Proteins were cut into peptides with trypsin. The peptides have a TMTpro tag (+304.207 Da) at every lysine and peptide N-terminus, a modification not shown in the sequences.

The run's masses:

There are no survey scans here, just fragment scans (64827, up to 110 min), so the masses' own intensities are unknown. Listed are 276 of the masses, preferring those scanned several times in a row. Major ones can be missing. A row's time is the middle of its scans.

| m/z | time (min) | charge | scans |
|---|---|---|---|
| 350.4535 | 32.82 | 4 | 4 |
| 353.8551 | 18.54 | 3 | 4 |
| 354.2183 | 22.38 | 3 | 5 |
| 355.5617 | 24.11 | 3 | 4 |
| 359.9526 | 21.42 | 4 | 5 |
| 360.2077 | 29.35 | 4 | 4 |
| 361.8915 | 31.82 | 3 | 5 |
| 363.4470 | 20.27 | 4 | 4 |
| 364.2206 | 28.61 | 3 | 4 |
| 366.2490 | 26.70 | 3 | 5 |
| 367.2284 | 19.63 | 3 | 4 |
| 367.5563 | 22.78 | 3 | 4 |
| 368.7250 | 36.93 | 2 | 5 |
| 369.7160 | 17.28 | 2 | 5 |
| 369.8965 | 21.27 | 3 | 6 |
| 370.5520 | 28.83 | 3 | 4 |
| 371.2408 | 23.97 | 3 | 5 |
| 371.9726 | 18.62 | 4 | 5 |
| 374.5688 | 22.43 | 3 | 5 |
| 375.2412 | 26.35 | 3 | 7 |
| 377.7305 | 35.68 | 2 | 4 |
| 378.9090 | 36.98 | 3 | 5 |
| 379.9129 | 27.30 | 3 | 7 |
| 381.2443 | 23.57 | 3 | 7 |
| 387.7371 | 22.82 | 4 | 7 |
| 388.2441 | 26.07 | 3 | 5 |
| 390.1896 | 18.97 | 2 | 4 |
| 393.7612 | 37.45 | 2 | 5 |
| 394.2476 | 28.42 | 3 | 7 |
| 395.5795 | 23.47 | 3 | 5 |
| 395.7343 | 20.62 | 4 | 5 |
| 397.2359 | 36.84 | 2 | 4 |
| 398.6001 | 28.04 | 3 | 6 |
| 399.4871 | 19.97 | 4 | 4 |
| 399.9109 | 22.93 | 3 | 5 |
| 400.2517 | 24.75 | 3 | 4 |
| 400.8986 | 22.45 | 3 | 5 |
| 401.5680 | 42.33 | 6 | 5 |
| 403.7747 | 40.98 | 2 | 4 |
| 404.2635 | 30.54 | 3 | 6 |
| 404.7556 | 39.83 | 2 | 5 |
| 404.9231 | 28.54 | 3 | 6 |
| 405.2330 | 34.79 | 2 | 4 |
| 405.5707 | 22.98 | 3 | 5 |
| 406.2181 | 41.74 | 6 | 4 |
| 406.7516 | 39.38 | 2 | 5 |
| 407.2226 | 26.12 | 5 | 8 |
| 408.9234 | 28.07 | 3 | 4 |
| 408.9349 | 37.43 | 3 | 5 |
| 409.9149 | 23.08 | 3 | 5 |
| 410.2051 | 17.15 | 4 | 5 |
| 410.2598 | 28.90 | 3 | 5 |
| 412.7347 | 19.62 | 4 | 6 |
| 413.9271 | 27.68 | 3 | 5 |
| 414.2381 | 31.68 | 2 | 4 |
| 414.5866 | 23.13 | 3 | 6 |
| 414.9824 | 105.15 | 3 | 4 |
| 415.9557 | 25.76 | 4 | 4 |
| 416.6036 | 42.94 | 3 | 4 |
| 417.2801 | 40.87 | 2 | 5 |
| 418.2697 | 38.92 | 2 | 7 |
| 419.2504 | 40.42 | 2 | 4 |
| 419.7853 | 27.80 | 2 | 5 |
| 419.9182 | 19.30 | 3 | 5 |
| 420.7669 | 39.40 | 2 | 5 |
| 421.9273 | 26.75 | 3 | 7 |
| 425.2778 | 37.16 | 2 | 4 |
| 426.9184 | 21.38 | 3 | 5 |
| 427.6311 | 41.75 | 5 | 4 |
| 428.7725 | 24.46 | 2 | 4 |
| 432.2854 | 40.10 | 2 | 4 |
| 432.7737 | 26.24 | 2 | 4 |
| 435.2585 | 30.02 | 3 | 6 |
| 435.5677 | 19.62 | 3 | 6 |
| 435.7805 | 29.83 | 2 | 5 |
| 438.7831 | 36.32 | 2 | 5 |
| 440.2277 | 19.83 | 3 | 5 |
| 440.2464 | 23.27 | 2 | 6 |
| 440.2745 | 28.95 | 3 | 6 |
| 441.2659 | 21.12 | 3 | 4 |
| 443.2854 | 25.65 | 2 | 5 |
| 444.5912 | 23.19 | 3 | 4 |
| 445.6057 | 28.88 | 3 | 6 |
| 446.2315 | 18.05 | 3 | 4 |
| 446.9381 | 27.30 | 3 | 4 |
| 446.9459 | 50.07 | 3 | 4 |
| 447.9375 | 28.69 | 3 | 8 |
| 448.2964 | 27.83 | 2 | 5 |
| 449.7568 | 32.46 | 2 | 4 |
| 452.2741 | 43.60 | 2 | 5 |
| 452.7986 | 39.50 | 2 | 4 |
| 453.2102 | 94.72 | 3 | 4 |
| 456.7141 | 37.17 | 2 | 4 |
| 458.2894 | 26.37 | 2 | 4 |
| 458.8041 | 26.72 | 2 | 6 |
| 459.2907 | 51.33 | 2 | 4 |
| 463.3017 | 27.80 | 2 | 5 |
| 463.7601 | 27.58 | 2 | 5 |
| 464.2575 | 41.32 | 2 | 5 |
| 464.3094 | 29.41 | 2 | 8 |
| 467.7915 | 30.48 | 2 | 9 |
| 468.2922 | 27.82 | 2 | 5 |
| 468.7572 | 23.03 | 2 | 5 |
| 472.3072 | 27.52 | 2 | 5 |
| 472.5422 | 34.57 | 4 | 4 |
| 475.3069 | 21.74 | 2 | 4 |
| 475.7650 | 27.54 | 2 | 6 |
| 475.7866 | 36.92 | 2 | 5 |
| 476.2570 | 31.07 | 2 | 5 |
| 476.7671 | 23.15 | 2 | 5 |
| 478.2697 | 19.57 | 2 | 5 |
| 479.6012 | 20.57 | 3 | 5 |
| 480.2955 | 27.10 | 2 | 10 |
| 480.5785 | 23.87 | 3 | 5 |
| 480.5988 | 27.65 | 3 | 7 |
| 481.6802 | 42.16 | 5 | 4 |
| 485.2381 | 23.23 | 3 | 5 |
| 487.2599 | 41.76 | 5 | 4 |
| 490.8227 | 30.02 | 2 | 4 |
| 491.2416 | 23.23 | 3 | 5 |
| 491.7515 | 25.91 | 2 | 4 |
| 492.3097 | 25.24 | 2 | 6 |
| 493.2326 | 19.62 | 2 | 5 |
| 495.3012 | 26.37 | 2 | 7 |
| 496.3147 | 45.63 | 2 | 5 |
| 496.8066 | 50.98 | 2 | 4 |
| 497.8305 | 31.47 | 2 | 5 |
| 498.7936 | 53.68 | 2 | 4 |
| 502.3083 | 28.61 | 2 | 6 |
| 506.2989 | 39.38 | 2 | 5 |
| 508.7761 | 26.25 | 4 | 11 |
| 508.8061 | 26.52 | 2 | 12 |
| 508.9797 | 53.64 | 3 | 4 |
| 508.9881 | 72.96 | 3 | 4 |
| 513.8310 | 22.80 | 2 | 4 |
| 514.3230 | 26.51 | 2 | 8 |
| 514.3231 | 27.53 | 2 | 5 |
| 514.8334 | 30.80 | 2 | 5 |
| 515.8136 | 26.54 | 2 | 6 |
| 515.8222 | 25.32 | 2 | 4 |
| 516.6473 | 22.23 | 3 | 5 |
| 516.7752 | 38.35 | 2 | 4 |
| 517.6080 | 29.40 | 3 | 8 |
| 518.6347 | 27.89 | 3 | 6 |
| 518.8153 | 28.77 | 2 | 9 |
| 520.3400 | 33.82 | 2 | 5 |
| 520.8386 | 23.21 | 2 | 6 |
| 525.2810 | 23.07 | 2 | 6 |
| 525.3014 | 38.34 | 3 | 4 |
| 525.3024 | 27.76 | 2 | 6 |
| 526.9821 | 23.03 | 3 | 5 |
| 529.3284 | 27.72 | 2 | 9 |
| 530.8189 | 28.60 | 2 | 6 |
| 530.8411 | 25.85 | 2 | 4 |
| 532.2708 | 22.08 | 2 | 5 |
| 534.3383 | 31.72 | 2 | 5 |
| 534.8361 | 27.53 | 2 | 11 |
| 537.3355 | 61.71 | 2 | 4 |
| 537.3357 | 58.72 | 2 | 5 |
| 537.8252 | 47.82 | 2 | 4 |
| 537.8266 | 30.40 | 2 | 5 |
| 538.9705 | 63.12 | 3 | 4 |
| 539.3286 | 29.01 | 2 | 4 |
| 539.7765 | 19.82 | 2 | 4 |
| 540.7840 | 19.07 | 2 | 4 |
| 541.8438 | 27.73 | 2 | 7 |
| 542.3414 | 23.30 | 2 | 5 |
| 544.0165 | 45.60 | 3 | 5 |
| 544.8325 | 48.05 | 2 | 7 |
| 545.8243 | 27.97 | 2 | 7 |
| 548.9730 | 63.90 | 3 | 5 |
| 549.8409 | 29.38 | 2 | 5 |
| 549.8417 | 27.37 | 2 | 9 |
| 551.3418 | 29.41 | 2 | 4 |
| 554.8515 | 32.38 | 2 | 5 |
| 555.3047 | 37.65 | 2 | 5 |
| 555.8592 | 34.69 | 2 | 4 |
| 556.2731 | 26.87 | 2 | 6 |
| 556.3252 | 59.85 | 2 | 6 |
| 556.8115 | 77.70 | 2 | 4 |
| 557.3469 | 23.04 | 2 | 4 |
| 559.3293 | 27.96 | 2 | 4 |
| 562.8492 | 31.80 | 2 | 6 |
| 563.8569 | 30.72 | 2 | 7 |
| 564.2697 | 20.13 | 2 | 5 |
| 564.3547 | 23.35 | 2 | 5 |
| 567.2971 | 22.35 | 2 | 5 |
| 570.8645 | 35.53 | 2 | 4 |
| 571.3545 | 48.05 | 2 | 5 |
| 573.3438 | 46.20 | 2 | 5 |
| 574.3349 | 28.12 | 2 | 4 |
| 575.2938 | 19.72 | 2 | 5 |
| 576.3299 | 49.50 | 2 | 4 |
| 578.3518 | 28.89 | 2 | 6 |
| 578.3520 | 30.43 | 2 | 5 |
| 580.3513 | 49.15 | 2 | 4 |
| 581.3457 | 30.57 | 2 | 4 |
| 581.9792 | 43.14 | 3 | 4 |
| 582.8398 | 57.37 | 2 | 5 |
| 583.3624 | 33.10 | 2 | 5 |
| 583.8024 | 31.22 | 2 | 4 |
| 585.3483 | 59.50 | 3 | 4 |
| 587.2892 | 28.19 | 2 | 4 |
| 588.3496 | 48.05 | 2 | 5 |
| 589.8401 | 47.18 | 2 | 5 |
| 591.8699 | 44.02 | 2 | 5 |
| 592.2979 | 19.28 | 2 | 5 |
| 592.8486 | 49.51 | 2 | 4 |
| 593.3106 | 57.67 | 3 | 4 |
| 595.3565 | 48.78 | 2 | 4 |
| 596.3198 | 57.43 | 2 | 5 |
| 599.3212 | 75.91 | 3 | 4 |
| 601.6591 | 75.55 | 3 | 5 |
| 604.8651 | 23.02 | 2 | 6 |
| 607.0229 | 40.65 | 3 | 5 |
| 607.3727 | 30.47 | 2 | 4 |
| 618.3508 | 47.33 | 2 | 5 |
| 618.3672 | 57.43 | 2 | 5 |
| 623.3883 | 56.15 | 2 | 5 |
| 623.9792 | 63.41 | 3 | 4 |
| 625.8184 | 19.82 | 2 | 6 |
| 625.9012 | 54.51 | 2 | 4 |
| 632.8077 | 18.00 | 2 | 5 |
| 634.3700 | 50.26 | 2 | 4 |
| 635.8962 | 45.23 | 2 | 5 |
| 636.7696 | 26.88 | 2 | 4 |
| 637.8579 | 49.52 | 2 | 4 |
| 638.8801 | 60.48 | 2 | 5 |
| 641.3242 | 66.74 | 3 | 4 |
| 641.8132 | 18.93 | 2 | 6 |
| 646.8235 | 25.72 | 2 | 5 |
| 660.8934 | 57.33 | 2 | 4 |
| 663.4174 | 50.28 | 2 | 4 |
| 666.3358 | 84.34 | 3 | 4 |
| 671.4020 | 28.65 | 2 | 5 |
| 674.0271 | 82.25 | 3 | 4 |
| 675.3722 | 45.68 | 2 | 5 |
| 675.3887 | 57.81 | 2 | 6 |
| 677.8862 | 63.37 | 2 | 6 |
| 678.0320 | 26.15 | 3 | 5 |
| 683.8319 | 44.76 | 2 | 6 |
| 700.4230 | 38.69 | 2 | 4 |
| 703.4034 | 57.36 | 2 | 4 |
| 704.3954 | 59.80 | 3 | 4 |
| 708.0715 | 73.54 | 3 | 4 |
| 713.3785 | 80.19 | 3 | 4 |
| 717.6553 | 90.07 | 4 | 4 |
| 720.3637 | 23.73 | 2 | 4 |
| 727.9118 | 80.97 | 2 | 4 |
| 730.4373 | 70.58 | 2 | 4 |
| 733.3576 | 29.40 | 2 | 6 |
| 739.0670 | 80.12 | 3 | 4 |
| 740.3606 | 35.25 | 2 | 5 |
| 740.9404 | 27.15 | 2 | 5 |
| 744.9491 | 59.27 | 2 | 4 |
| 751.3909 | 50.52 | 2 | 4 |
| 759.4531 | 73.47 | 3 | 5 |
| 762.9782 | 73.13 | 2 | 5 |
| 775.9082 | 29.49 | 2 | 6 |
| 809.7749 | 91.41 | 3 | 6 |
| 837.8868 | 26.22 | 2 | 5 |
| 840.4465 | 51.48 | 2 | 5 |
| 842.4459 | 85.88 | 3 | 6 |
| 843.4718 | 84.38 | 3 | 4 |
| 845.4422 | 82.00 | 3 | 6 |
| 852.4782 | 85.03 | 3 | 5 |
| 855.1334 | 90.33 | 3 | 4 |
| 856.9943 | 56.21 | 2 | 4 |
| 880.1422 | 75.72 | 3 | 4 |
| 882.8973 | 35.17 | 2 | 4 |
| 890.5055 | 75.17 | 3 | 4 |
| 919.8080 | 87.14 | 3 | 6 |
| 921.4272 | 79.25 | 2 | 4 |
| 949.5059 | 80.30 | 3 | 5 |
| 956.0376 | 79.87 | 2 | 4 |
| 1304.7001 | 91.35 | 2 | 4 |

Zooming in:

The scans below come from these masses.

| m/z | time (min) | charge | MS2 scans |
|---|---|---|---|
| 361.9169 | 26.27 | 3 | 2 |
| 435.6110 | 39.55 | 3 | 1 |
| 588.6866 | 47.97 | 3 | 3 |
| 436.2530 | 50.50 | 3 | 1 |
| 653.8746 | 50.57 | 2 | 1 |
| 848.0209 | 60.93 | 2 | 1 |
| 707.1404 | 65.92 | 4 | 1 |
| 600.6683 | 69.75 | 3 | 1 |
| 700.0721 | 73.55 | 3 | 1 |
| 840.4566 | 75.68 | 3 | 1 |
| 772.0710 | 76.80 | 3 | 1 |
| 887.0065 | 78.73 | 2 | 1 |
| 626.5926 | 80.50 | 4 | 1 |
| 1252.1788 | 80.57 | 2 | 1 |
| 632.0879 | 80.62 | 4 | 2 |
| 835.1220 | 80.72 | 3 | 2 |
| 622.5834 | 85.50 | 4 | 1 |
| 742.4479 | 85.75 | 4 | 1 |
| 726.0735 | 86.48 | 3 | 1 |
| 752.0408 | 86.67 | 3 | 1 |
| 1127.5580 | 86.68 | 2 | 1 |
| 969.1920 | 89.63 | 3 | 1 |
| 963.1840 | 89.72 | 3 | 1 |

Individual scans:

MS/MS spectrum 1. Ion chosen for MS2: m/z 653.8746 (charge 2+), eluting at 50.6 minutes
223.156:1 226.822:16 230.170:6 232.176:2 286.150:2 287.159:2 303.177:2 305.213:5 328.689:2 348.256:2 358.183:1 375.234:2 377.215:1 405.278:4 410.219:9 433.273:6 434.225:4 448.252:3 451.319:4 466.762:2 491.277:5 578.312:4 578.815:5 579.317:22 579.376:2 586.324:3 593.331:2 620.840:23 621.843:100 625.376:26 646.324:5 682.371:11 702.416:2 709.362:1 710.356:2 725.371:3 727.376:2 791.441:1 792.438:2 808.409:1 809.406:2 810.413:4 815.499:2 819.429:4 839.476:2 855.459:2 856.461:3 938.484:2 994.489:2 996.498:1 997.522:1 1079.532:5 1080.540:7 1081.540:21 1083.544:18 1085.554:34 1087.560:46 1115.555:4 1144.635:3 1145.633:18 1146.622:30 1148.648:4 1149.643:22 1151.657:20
Peak identities:
tag ion 305.21
y3 375.23
b4++ 410.22
b5++ 466.76
y5 625.38
b3 682.37
a4 791.44
b4 819.43
y7 839.48
Putative peptide: YVDHIISR
Confidence: 0.90

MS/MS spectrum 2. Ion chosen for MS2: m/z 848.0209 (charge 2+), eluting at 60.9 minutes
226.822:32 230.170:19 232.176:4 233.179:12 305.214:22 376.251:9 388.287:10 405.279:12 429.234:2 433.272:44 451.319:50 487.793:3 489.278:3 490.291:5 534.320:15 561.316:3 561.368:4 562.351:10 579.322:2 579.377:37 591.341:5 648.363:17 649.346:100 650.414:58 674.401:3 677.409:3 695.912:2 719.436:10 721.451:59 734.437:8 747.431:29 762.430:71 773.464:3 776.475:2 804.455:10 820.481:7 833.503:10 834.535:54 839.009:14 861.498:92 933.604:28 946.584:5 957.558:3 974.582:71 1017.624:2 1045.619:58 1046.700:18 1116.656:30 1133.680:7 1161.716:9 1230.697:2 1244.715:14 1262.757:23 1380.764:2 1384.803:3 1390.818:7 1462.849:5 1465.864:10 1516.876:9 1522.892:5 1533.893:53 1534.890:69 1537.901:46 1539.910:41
Peak identities:
tag ion 305.21
a1 405.28
int. TDIV 429.23
b1 433.27
y1 451.32
b2 534.32
y2-H2O 561.37
y2-NH3 562.35
y2 579.38
b3 649.35
y3 650.41
y4 721.45
a4 734.44
b4 762.43
a5 833.50
y5 834.54
p-H2O++ 839.01
b5 861.50
y6 933.60
a6 946.58
b6-NH3 957.56
b6 974.58
a7 1017.62
b7 1045.62
b8 1116.66
y8 1161.72
b9 1244.72
y9 1262.76
Putative peptide: QTDIVLAAQK
Confidence: 0.99

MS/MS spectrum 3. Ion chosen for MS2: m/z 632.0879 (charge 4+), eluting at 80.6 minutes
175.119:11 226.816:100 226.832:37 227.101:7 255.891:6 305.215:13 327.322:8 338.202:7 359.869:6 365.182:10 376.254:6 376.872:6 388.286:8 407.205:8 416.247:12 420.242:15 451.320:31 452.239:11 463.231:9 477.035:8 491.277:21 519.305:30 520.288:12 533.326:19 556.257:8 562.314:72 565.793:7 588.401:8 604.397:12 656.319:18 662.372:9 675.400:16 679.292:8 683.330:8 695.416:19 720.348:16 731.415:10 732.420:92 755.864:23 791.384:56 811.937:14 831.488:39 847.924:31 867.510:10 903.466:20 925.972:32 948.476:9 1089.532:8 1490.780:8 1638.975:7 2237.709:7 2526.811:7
Peak identities:
y1 175.12
tag ion 305.22
y3 407.21
y8++ 452.24
b2 491.28
y4 520.29
y10++ 556.26
b3 562.31
y12++ 656.32
b4 675.40
y13++ 720.35
b5 732.42
y14++ 755.86
y15++ 791.38
b6 831.49
y16++ 847.92
y8 903.47
y18++ 925.97
Putative peptide: GEAIGVIAAQSIGEPGTQLTMR with a sodium ion in place of a proton (+21.982 Da); the site is not settled
Confidence: 0.90

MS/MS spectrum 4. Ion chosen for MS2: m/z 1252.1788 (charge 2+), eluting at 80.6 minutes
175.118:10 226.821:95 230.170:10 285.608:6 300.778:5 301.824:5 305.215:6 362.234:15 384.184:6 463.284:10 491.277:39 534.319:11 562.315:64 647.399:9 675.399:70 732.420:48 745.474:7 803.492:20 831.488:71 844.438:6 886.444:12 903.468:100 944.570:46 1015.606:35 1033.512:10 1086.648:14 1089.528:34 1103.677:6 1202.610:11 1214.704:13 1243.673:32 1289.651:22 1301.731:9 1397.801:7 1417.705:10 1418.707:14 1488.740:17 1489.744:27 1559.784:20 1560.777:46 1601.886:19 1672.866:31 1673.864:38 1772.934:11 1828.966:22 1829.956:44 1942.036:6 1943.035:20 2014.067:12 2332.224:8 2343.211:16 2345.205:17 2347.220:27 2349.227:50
Compared with scan 3, the neutral mass is about 21.98 Da lighter. Recurring here: that scan's b2, b3, b4, b5, b6, y1 and y8.
Peak identities:
y1 175.12
tag ion 305.22
b1 362.23
int. PGTQ 384.18
a2 463.28
b2 491.28
a3 534.32
b3 562.32
a4 647.40
b4 675.40
b5 732.42
a6 803.49
b6 831.49
y8-NH3 886.44
y8 903.47
b7 944.57
b8 1015.61
b9 1086.65
y10 1089.53
y11 1202.61
b10 1214.70
p-NH3++ 1243.67
y12 1289.65
b11 1301.73
b12-NH3 1397.80
y13 1417.71
y13 isotope 1418.71
y14 1488.74
y14 isotope 1489.74
y15 1559.78
y16 1672.87
y16 isotope 1673.86
y18 1828.97
y18 isotope 1829.96
y19 1942.04
Putative peptide: GEAIGVIAAQSIGEPGTQLTMR
Confidence: 0.99

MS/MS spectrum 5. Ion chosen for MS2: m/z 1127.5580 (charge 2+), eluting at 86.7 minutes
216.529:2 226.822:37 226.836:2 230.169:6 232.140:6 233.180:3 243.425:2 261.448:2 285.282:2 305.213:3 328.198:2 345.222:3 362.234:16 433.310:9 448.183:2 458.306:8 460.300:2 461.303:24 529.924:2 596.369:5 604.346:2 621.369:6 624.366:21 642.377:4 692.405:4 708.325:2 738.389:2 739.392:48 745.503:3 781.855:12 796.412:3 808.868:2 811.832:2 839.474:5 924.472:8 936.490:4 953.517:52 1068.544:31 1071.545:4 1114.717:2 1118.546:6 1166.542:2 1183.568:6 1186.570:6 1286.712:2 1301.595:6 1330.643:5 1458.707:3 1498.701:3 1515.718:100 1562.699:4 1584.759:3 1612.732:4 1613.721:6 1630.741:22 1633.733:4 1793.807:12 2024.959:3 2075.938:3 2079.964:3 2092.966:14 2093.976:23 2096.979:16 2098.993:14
Peak identities:
y2 232.14
tag ion 305.21
y3-NH3 328.20
y3 345.22
b1 362.23
a2 433.31
int. N[+0.9840]GQF 448.18
y4 458.31
b2 461.30
a3 596.37
y5-NH3 604.35
y5 621.37
b3 624.37
y6 692.41
b4 739.39
b5 796.41
y7 839.47
b6 924.47
y8-NH3 936.49
y8 953.52
y9 1068.54
b7 1071.55
p-H2O++ 1118.55
y10-NH3 1166.54
y10 1183.57
b8 1186.57
b9 1301.60
y11 1330.64
y12 1458.71
y13-NH3 1498.70
y13 1515.72
b11 1562.70
y14-H2O 1612.73
y14-NH3 1613.72
y14 1630.74
b12 1633.73
y15 1793.81
Putative peptide: GVYN[+0.9840]GQFDDNFAYLLGR
Confidence: 0.99

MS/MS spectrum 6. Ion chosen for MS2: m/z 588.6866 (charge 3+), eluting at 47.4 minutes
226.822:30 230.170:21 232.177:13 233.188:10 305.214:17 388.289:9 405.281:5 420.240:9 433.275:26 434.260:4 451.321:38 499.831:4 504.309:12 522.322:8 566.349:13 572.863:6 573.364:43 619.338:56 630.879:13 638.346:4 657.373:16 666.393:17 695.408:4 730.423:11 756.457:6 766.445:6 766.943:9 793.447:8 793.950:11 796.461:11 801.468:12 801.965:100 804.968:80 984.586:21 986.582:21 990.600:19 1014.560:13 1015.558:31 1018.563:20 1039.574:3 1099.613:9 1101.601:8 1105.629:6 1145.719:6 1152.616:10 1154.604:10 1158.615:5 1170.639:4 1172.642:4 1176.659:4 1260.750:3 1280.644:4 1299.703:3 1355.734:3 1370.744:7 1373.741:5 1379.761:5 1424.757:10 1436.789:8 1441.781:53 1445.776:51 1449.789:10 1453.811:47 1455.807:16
Peak identities:
tag ion 305.21
a1 405.28
b1 433.28
y1 451.32
y3++ 499.83
b2 504.31
y2 566.35
y4++ 573.36
b3 619.34
y5++ 630.88
b6++ 657.37
y6++ 666.39
int. N[+0.9840]FK 695.41
int. AN[+0.9840]FK 766.45
y4 1145.72
y5 1260.75
Putative peptide: QAN[+0.9840]FKDK
Confidence: 0.99

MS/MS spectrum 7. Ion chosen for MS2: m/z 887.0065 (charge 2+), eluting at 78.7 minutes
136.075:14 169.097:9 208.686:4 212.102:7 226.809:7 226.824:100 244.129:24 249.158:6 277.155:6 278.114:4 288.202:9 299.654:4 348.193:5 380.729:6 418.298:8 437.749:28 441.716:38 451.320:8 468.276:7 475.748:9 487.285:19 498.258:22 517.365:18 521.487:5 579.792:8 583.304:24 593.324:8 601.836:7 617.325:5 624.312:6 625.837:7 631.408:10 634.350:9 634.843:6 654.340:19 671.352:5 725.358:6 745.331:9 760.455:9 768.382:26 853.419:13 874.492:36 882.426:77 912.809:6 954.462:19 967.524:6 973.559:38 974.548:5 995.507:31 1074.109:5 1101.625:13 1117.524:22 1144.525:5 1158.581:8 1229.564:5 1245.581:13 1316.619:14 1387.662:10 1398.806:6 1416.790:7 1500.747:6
Peak identities:
y3 244.13
b1 418.30
b2 517.37
b3 631.41
b4 760.46
b5 874.49
b6 973.56
b7 1101.63
b10-H2O 1398.81
b10 1416.79
Putative peptide: LVNENVQTTLIPAG
Confidence: 0.99

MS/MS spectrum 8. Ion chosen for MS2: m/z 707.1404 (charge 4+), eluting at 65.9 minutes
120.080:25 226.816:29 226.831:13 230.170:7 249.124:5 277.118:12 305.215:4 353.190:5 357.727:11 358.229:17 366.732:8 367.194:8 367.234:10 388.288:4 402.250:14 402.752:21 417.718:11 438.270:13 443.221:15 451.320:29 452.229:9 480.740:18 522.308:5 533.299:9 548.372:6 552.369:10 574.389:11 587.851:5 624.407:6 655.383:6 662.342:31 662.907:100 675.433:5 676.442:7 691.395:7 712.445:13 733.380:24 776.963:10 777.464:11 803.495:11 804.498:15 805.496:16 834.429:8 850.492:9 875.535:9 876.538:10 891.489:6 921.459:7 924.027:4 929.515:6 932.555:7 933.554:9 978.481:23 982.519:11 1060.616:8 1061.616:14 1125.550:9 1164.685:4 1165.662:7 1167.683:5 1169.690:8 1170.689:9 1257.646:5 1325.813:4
Peak identities:
F immonium 120.08
tag ion 305.22
y1 451.32
b3 533.30
y2 552.37
b4 662.34
y6++ 662.91
y7++ 712.45
b5 733.38
y8++ 776.96
y8++ isotope 777.46
b6 834.43
y9++ 850.49
b7 921.46
y10++ 924.03
b8 978.48
b9 1125.55
Putative peptide: NGGEATSGFFEVPKNETK picked at isotope +1
Confidence: 0.99

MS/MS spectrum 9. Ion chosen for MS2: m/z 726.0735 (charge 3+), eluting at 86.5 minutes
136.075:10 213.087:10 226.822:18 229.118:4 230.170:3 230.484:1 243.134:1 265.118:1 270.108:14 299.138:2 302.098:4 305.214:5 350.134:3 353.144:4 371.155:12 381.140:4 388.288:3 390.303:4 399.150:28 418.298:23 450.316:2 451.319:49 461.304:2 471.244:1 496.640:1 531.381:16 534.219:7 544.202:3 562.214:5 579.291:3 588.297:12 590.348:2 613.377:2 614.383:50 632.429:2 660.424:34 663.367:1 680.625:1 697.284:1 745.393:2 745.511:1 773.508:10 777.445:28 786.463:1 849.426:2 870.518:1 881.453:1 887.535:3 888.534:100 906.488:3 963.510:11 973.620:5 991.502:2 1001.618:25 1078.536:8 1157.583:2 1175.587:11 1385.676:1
Peak identities:
Y immonium 136.08
int. PD 213.09
int. LD 229.12
int. LE 243.13
int. PDG 270.11
int. DGE 302.10
tag ion 305.21
int. GEY 350.13
a1 390.30
int. PDGE 399.15
b1 418.30
y1 451.32
int. LELD 471.24
b2 531.38
int. PDGEY 562.21
y7-H2O++ 579.29
y7++ 588.30
y2 614.38
a3 632.43
b3 660.42
a4 745.51
b4 773.51
y3 777.45
b5-H2O 870.52
b5 888.53
y4 906.49
y5 963.51
a6 973.62
b6 1001.62
y6 1078.54
y7-H2O 1157.58
y7 1175.59
Putative peptide: ILELDIPDGEYYK
Confidence: 0.99

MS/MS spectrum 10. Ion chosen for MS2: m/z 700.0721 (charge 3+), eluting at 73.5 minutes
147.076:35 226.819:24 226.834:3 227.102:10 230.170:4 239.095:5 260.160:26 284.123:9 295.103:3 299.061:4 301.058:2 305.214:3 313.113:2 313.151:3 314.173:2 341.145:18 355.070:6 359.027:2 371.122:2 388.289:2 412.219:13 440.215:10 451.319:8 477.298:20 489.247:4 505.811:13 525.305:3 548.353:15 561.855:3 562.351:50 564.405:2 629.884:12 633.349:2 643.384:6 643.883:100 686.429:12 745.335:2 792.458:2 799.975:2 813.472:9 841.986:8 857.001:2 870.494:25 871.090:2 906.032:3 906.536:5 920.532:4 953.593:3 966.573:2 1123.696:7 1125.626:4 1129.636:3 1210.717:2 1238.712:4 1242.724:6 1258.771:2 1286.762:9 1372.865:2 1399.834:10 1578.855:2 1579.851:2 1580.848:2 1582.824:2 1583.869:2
Peak identities:
y1 147.08
int. PE 227.10
y2 260.16
int. PEG 284.12
tag ion 305.21
int. PEGG 341.15
int. PEGGV 440.22
b3++ 477.30
b4++ 505.81
b5++ 562.35
b6++ 643.88
b9++ 813.47
b10++ 841.99
b11++ 870.49
b3 953.59
b5 1123.70
a6 1258.77
b6 1286.76
b7 1399.83
Putative peptide: TKDGIYLPEGGVIQ
Confidence: 0.99

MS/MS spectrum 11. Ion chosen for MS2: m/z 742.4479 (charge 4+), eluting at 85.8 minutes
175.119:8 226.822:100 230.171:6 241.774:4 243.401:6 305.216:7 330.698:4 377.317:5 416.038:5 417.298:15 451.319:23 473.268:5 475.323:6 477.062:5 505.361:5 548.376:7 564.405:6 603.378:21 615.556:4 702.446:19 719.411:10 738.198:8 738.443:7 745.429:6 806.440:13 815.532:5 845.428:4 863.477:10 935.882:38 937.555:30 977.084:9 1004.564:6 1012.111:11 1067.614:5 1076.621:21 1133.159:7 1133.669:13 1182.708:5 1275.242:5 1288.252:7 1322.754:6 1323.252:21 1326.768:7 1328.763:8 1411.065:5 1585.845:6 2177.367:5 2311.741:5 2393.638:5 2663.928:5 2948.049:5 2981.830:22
Peak identities:
y1 175.12
tag ion 305.22
y4++ 417.30
b2 475.32
b3 603.38
b4 702.45
p-NH3++++ 738.20
p-NH3++++ isotope 738.44
b5 815.53
y12++ 1012.11
b14++ 1067.61
y13++ 1076.62
y14++ 1133.16
y14++ isotope 1133.67
y15++ 1182.71
y17++ 1275.24
Putative peptide: IGQVIEAEEIKEADKLLR
Confidence: 0.90

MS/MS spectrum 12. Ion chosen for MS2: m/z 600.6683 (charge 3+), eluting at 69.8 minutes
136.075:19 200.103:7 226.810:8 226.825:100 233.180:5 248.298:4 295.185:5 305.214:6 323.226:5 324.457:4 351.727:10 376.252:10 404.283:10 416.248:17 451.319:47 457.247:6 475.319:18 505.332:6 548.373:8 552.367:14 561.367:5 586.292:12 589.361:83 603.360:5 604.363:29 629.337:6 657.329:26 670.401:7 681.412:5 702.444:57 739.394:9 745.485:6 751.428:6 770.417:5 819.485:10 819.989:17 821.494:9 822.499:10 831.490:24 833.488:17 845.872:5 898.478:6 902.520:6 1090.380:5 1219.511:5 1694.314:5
Peak identities:
tag ion 305.21
b1 404.28
y4 457.25
b2 475.32
a3 561.37
y5 586.29
b3 589.36
y6 657.33
b4 702.44
y7 770.42
b5 831.49
y8 898.48
b6 902.52
Putative peptide: VANLEAQLAEAQT[-18.0106]R
Confidence: 0.80
Other possibilities: another sequence or form, 0.20

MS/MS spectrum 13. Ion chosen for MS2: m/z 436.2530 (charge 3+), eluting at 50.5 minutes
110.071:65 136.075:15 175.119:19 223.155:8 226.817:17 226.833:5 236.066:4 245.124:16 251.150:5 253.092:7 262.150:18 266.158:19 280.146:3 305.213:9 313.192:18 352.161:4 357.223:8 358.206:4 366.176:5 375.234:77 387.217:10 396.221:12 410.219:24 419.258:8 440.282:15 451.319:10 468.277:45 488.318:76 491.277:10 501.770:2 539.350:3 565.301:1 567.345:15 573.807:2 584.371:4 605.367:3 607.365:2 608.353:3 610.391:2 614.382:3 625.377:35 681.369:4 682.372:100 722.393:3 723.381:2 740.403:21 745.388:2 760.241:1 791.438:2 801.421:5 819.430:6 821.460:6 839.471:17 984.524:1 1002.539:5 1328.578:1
The same neutral mass as scan 1, in a different charge state and at about the same time. Recurring here: that scan's b3, b4, b4++, y3, y5 and y7.
Peak identities:
H immonium 110.07
Y immonium 136.08
y1 175.12
int. HI-CO 223.16
y2-NH3 245.12
int. HI 251.15
int. DH 253.09
y2 262.15
tag ion 305.21
y5++ 313.19
int. VDH 352.16
y3-H2O 357.22
y3-NH3 358.21
int. DHI 366.18
y3 375.23
b4++ 410.22
a1 440.28
b1 468.28
y4 488.32
a2 539.35
b2 567.35
y5-H2O 607.37
y5-NH3 608.35
y5 625.38
b3 682.37
y6-H2O 722.39
y6-NH3 723.38
y6 740.40
a4 791.44
b4-H2O 801.42
b4 819.43
y7-H2O 821.46
y7 839.47
Putative peptide: YVDHIISR
Confidence: 0.99

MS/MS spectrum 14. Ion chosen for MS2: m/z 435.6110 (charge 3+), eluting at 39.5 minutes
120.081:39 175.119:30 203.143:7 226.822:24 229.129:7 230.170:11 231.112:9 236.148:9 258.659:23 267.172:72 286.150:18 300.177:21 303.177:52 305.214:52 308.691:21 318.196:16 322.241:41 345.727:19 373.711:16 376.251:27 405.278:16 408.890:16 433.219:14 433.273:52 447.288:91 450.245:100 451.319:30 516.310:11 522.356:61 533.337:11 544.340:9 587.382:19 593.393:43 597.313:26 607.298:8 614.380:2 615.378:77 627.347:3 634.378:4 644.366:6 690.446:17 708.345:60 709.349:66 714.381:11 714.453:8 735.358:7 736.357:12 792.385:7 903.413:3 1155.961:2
Peak identities: no assignments
Putative peptide: unidentified

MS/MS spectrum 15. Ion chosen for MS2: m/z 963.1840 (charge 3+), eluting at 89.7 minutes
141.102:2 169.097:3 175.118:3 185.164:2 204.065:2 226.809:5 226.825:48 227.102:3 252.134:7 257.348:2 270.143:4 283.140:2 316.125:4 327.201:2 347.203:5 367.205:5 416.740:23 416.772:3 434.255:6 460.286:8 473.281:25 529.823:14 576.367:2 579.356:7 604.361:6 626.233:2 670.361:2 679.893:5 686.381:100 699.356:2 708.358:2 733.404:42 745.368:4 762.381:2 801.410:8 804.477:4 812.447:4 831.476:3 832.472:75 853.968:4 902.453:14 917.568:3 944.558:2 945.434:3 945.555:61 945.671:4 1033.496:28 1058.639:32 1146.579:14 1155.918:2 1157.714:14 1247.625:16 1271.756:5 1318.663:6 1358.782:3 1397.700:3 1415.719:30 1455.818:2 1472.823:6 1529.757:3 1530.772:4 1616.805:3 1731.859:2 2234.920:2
Peak identities:
int. PA-CO 141.10
int. PA 169.10
y1 175.12
int. PE 227.10
int. PAT-H2O 252.13
int. PAT 270.14
int. NPA 283.14
int. NSN 316.13
int. LVN 327.20
y3 347.20
b1 434.26
y4 460.29
a3 576.37
b3 604.36
y6 686.38
y13-H2O++ 699.36
y13++ 708.36
b4 733.40
y7 801.41
a5 804.48
b5 832.47
y8 902.45
b6 945.56
y9 1033.50
b7 1058.64
y10 1146.58
b8 1157.71
y11 1247.63
b9 1271.76
y12 1318.66
b10 1358.78
y13-H2O 1397.70
y13 1415.72
b11 1472.82
y14 1529.76
y14 isotope 1530.77
y15 1616.81
Putative peptide: EGLEVILVNSNPATIMTDPEIATR
Confidence: 0.99

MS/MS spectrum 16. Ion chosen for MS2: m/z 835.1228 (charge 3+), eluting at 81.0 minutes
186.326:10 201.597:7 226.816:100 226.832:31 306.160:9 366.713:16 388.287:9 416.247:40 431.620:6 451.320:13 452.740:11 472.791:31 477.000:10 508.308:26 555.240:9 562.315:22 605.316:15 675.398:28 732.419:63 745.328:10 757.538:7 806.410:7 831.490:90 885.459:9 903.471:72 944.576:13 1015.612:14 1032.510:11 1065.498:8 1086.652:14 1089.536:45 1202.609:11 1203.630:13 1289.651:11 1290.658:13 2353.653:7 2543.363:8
Same neutral mass as scan 4, in a different charge state and at about the same time. Recurring here: that scan's b6, b7, b8, b9, y8, y10, y11 and y12.
Peak identities:
y2 306.16
b3 562.32
b4 675.40
b5 732.42
y7 806.41
b6 831.49
y8-H2O 885.46
y8 903.47
b7 944.58
b8 1015.61
y9 1032.51
b9 1086.65
y10 1089.54
y11 1202.61
y12 1289.65
y12 isotope 1290.66
Putative peptide: GEAIGVIAAQSIGEPGTQLTMR
Confidence: 0.99

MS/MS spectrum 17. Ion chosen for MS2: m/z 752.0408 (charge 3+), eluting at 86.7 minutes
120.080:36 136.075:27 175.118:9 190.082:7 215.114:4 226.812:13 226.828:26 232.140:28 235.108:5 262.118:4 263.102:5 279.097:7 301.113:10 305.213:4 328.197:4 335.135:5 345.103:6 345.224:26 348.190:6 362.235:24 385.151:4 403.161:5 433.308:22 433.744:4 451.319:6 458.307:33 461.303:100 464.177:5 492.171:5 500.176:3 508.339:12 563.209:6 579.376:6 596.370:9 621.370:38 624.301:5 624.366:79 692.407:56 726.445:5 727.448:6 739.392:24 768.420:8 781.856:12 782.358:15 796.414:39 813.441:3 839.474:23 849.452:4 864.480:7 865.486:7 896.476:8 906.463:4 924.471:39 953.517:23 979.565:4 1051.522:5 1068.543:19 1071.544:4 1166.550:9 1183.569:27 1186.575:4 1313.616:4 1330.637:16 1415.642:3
The same neutral mass as scan 5, in a different charge state and at about the same time. Shared peaks include scan 5's y4, y5, y6, y7, y8, y9, y10 and y11.
Peak identities:
F immonium 120.08
Y immonium 136.08
y1 175.12
y2-NH3 215.11
y2 232.14
int. AY 235.11
int. NF 262.12
int. FD 263.10
int. YN[+0.9840] 279.10
int. N[+0.9840]GQ 301.11
tag ion 305.21
y3-NH3 328.20
int. DDN 345.10
y3 345.22
int. AYL 348.19
b1 362.24
a2 433.31
y4 458.31
b2 461.30
int. YN[+0.9840]GQ 464.18
int. FDDN 492.17
a3 596.37
y5 621.37
b3 624.37
y6 692.41
b4 739.39
a5 768.42
b5 796.41
y7 839.47
a6 896.48
b6-H2O 906.46
b6 924.47
y8 953.52
y9-NH3 1051.52
y9 1068.54
b7 1071.54
y10-NH3 1166.55
y10 1183.57
b8 1186.58
y11-NH3 1313.62
y11 1330.64
b10 1415.64
Putative peptide: GVYN[+0.9840]GQFDDNFAYLLGR
Confidence: 0.99

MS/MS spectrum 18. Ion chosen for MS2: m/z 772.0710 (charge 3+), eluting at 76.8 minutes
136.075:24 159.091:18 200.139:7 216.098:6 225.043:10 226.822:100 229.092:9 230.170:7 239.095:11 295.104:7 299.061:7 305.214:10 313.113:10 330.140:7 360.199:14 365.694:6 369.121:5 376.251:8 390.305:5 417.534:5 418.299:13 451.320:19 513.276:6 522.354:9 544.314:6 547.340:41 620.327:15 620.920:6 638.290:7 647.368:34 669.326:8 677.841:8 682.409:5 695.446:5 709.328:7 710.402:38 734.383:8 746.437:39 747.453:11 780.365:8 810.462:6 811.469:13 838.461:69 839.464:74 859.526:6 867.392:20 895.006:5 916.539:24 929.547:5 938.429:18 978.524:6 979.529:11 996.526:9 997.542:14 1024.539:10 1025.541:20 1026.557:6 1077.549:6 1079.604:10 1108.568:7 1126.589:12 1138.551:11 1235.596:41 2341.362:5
Peak identities:
Y immonium 136.08
tag ion 305.21
y3 360.20
b1 376.25
y5 638.29
b4 647.37
y6 709.33
b5 746.44
y7 780.37
b6 859.53
y8 867.39
b7 916.54
y9 938.43
b8 1079.60
y11 1138.55
y12 1235.60
Putative peptide: AVGDVIGYPSLASAAYDQGR
Confidence: 0.99

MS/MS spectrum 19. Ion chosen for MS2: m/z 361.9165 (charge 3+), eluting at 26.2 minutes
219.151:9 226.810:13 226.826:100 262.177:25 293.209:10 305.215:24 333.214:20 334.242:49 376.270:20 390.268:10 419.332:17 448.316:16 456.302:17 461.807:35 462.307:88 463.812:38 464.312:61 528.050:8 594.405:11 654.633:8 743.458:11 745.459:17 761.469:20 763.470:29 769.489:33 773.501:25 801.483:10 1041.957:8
Peak identities: no assignments
Putative peptide: not identified

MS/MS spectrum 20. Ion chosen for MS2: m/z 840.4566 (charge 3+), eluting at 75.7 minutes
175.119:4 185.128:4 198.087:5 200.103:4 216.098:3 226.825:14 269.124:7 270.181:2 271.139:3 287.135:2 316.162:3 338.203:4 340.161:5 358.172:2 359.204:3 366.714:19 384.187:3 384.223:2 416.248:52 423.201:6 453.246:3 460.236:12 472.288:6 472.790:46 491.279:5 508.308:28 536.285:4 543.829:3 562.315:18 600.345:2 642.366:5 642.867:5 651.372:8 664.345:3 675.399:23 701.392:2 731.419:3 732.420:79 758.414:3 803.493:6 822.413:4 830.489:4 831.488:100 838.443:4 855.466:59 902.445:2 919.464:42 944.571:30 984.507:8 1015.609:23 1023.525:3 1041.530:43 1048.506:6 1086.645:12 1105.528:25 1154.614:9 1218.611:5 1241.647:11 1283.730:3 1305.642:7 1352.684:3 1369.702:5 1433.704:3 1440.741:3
Against scan 16, the neutral mass is about 16.00 Da heavier. Shared peaks include that scan's b3, b4, b5, b6, b7, b8 and b9. Moved by the same mass: scan 16's y7 to 822.41, y8 to 919.46, y9 to 1048.51, y10 to 1105.53, y11 to 1218.61.
Peak identities:
y1 175.12
int. AI 185.13
int. QS-H2O 198.09
int. AQ 200.10
int. QS 216.10
int. AQS-H2O 269.12
int. IGV 270.18
int. AAQ 271.14
int. AQS 287.14
int. AAQS 358.17
y3-CH4SO 359.20
int. PGTQ 384.19
int. IAAQ 384.22
y3 423.20
y8++ 460.24
y4-CH4SO 472.29
b2 491.28
y4 536.29
b3 562.32
y5-CH4SO 600.35
y5 664.35
b4 675.40
y6-CH4SO 701.39
b5 732.42
y7-CH4SO 758.41
a6 803.49
y7 822.41
b6 831.49
y8-CH4SO 855.47
y8-NH3 902.45
y8 919.46
b7 944.57
y9-CH4SO 984.51
b8 1015.61
y10-CH4SO 1041.53
y9 1048.51
b9 1086.65
y10 1105.53
y11-CH4SO 1154.61
y11 1218.61
y12-CH4SO 1241.65
b11-H2O 1283.73
y12 1305.64
y13-CH4SO 1369.70
y13 1433.70
y14-CH4SO 1440.74
Putative peptide: GEAIGVIAAQSIGEPGTQLTM[+15.9949]R
Confidence: 0.99

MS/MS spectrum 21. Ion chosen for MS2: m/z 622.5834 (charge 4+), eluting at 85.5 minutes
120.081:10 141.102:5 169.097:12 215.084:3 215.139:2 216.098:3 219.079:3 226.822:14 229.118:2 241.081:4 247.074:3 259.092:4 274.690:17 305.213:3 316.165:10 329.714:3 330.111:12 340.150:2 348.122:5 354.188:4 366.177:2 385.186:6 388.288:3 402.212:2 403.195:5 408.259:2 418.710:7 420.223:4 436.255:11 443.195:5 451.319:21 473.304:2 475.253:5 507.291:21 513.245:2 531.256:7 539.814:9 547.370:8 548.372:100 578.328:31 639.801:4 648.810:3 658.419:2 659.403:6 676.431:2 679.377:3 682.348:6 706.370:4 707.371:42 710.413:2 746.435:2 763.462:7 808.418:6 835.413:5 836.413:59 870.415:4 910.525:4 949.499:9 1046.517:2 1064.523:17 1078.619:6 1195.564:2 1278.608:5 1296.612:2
Peak identities:
F immonium 120.08
int. PA-CO 141.10
int. PA 169.10
int. TL 215.14
int. SQ 216.10
int. DM-CO 219.08
int. ID 229.12
int. EE-H2O 241.08
int. DM 247.07
int. EE 259.09
y2++ 274.69
tag ion 305.21
int. PAF 316.17
int. DMT-H2O 330.11
int. DMT 348.12
int. PAFS 403.20
a1 408.26
b1 436.26
y1 451.32
b2 507.29
int. PAFSQ 531.26
y7++ 539.81
y2 548.37
b3 578.33
y3-H2O 658.42
y3-NH3 659.40
y3 676.43
a4 679.38
b4 707.37
y4-NH3 746.44
y4 763.46
a5 808.42
b5 836.41
y5 910.53
b6 949.50
b7-H2O 1046.52
b7 1064.52
y7 1078.62
b8 1195.56
b9-H2O 1278.61
b9 1296.61
Putative peptide: MAAEEIDMTLPAFSQPK
Confidence: 0.99

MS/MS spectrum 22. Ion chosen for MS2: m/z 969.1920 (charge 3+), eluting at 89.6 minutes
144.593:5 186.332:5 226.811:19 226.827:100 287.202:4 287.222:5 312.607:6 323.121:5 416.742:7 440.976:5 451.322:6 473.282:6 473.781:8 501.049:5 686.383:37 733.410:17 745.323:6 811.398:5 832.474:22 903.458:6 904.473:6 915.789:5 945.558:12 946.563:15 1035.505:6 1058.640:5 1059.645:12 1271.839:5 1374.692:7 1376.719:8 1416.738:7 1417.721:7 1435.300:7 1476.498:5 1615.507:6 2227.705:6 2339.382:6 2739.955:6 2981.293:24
Peak identities:
y6 686.38
b4 733.41
b5 832.47
b6 945.56
b6 isotope 946.56
b7 1058.64
b7 isotope 1059.65
Putative peptide: EGLEVILVNSNPATIM[+15.9949]TDPEIATR picked at isotope +2
Confidence: 0.55
Other possibilities: another sequence or form, 0.45

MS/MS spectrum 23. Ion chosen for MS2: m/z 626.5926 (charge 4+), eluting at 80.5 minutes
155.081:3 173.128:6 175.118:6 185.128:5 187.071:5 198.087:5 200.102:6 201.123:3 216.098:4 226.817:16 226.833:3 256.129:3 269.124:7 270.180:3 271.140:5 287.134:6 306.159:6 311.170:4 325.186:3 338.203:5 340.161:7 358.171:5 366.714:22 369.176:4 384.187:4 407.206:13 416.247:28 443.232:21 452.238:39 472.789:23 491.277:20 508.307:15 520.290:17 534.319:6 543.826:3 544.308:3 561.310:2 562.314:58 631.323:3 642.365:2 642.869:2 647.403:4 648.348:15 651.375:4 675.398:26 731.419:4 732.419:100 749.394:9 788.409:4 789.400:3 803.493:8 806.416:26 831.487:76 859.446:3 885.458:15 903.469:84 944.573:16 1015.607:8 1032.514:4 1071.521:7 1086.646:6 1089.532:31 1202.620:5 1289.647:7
The same neutral mass as scan 4, in a different charge state and at about the same time. The peaks in common include scan 4's b7, b8, b9, y1, y8, y10, y11 and y12.
Peak identities:
int. PG 155.08
int. SI-CO 173.13
y1 175.12
int. AI 185.13
int. GE 187.07
int. QS-H2O 198.09
int. AQ 200.10
int. SI 201.12
int. QS 216.10
int. PGT 256.13
int. AQS-H2O 269.12
int. IGV 270.18
int. AAQ 271.14
int. AQS 287.13
y2 306.16
int. AAQS 358.17
int. PGTQ 384.19
y3 407.21
y8-H2O++ 443.23
y8++ 452.24
b2 491.28
y4 520.29
a3 534.32
b3-H2O 544.31
b3 562.31
y5-NH3 631.32
a4 647.40
y5 648.35
b4 675.40
b5 732.42
y6 749.39
y7-H2O 788.41
a6 803.49
y7 806.42
b6 831.49
y8-H2O 885.46
y8 903.47
b7 944.57
b8 1015.61
y9 1032.51
y10-H2O 1071.52
b9 1086.65
y10 1089.53
y11 1202.62
y12 1289.65
Putative peptide: GEAIGVIAAQSIGEPGTQLTMR
Confidence: 0.99

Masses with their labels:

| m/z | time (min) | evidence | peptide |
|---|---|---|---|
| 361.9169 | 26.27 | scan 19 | unknown |
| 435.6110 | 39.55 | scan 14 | unknown |
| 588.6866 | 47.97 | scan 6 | QAN[+0.9840]FKDK |
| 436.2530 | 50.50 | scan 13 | YVDHIISR |
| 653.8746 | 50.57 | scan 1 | YVDHIISR |
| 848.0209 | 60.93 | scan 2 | QTDIVLAAQK |
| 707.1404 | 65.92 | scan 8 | NGGEATSGFFEVPKNETK picked at isotope +1 |
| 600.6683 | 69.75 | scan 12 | VANLEAQLAEAQT[-18.0106]R (uncertain) |
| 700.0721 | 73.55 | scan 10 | TKDGIYLPEGGVIQ |
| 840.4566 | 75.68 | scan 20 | GEAIGVIAAQSIGEPGTQLTM[+15.9949]R |
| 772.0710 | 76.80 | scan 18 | AVGDVIGYPSLASAAYDQGR |
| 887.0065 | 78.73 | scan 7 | LVNENVQTTLIPAG |
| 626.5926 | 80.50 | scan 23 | GEAIGVIAAQSIGEPGTQLTMR |
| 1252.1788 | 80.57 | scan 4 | GEAIGVIAAQSIGEPGTQLTMR |
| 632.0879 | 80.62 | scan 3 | GEAIGVIAAQSIGEPGTQLTMR with a sodium ion in place of a proton (+21.982 Da); the site is not settled |
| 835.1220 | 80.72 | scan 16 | GEAIGVIAAQSIGEPGTQLTMR |
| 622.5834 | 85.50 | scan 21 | MAAEEIDMTLPAFSQPK |
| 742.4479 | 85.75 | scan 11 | IGQVIEAEEIKEADKLLR |
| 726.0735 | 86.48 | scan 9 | ILELDIPDGEYYK |
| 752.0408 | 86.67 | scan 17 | GVYN[+0.9840]GQFDDNFAYLLGR |
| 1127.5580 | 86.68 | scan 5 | GVYN[+0.9840]GQFDDNFAYLLGR |
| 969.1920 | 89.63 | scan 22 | EGLEVILVNSNPATIM[+15.9949]TDPEIATR picked at isotope +2 (uncertain) |
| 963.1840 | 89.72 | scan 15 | EGLEVILVNSNPATIMTDPEIATR |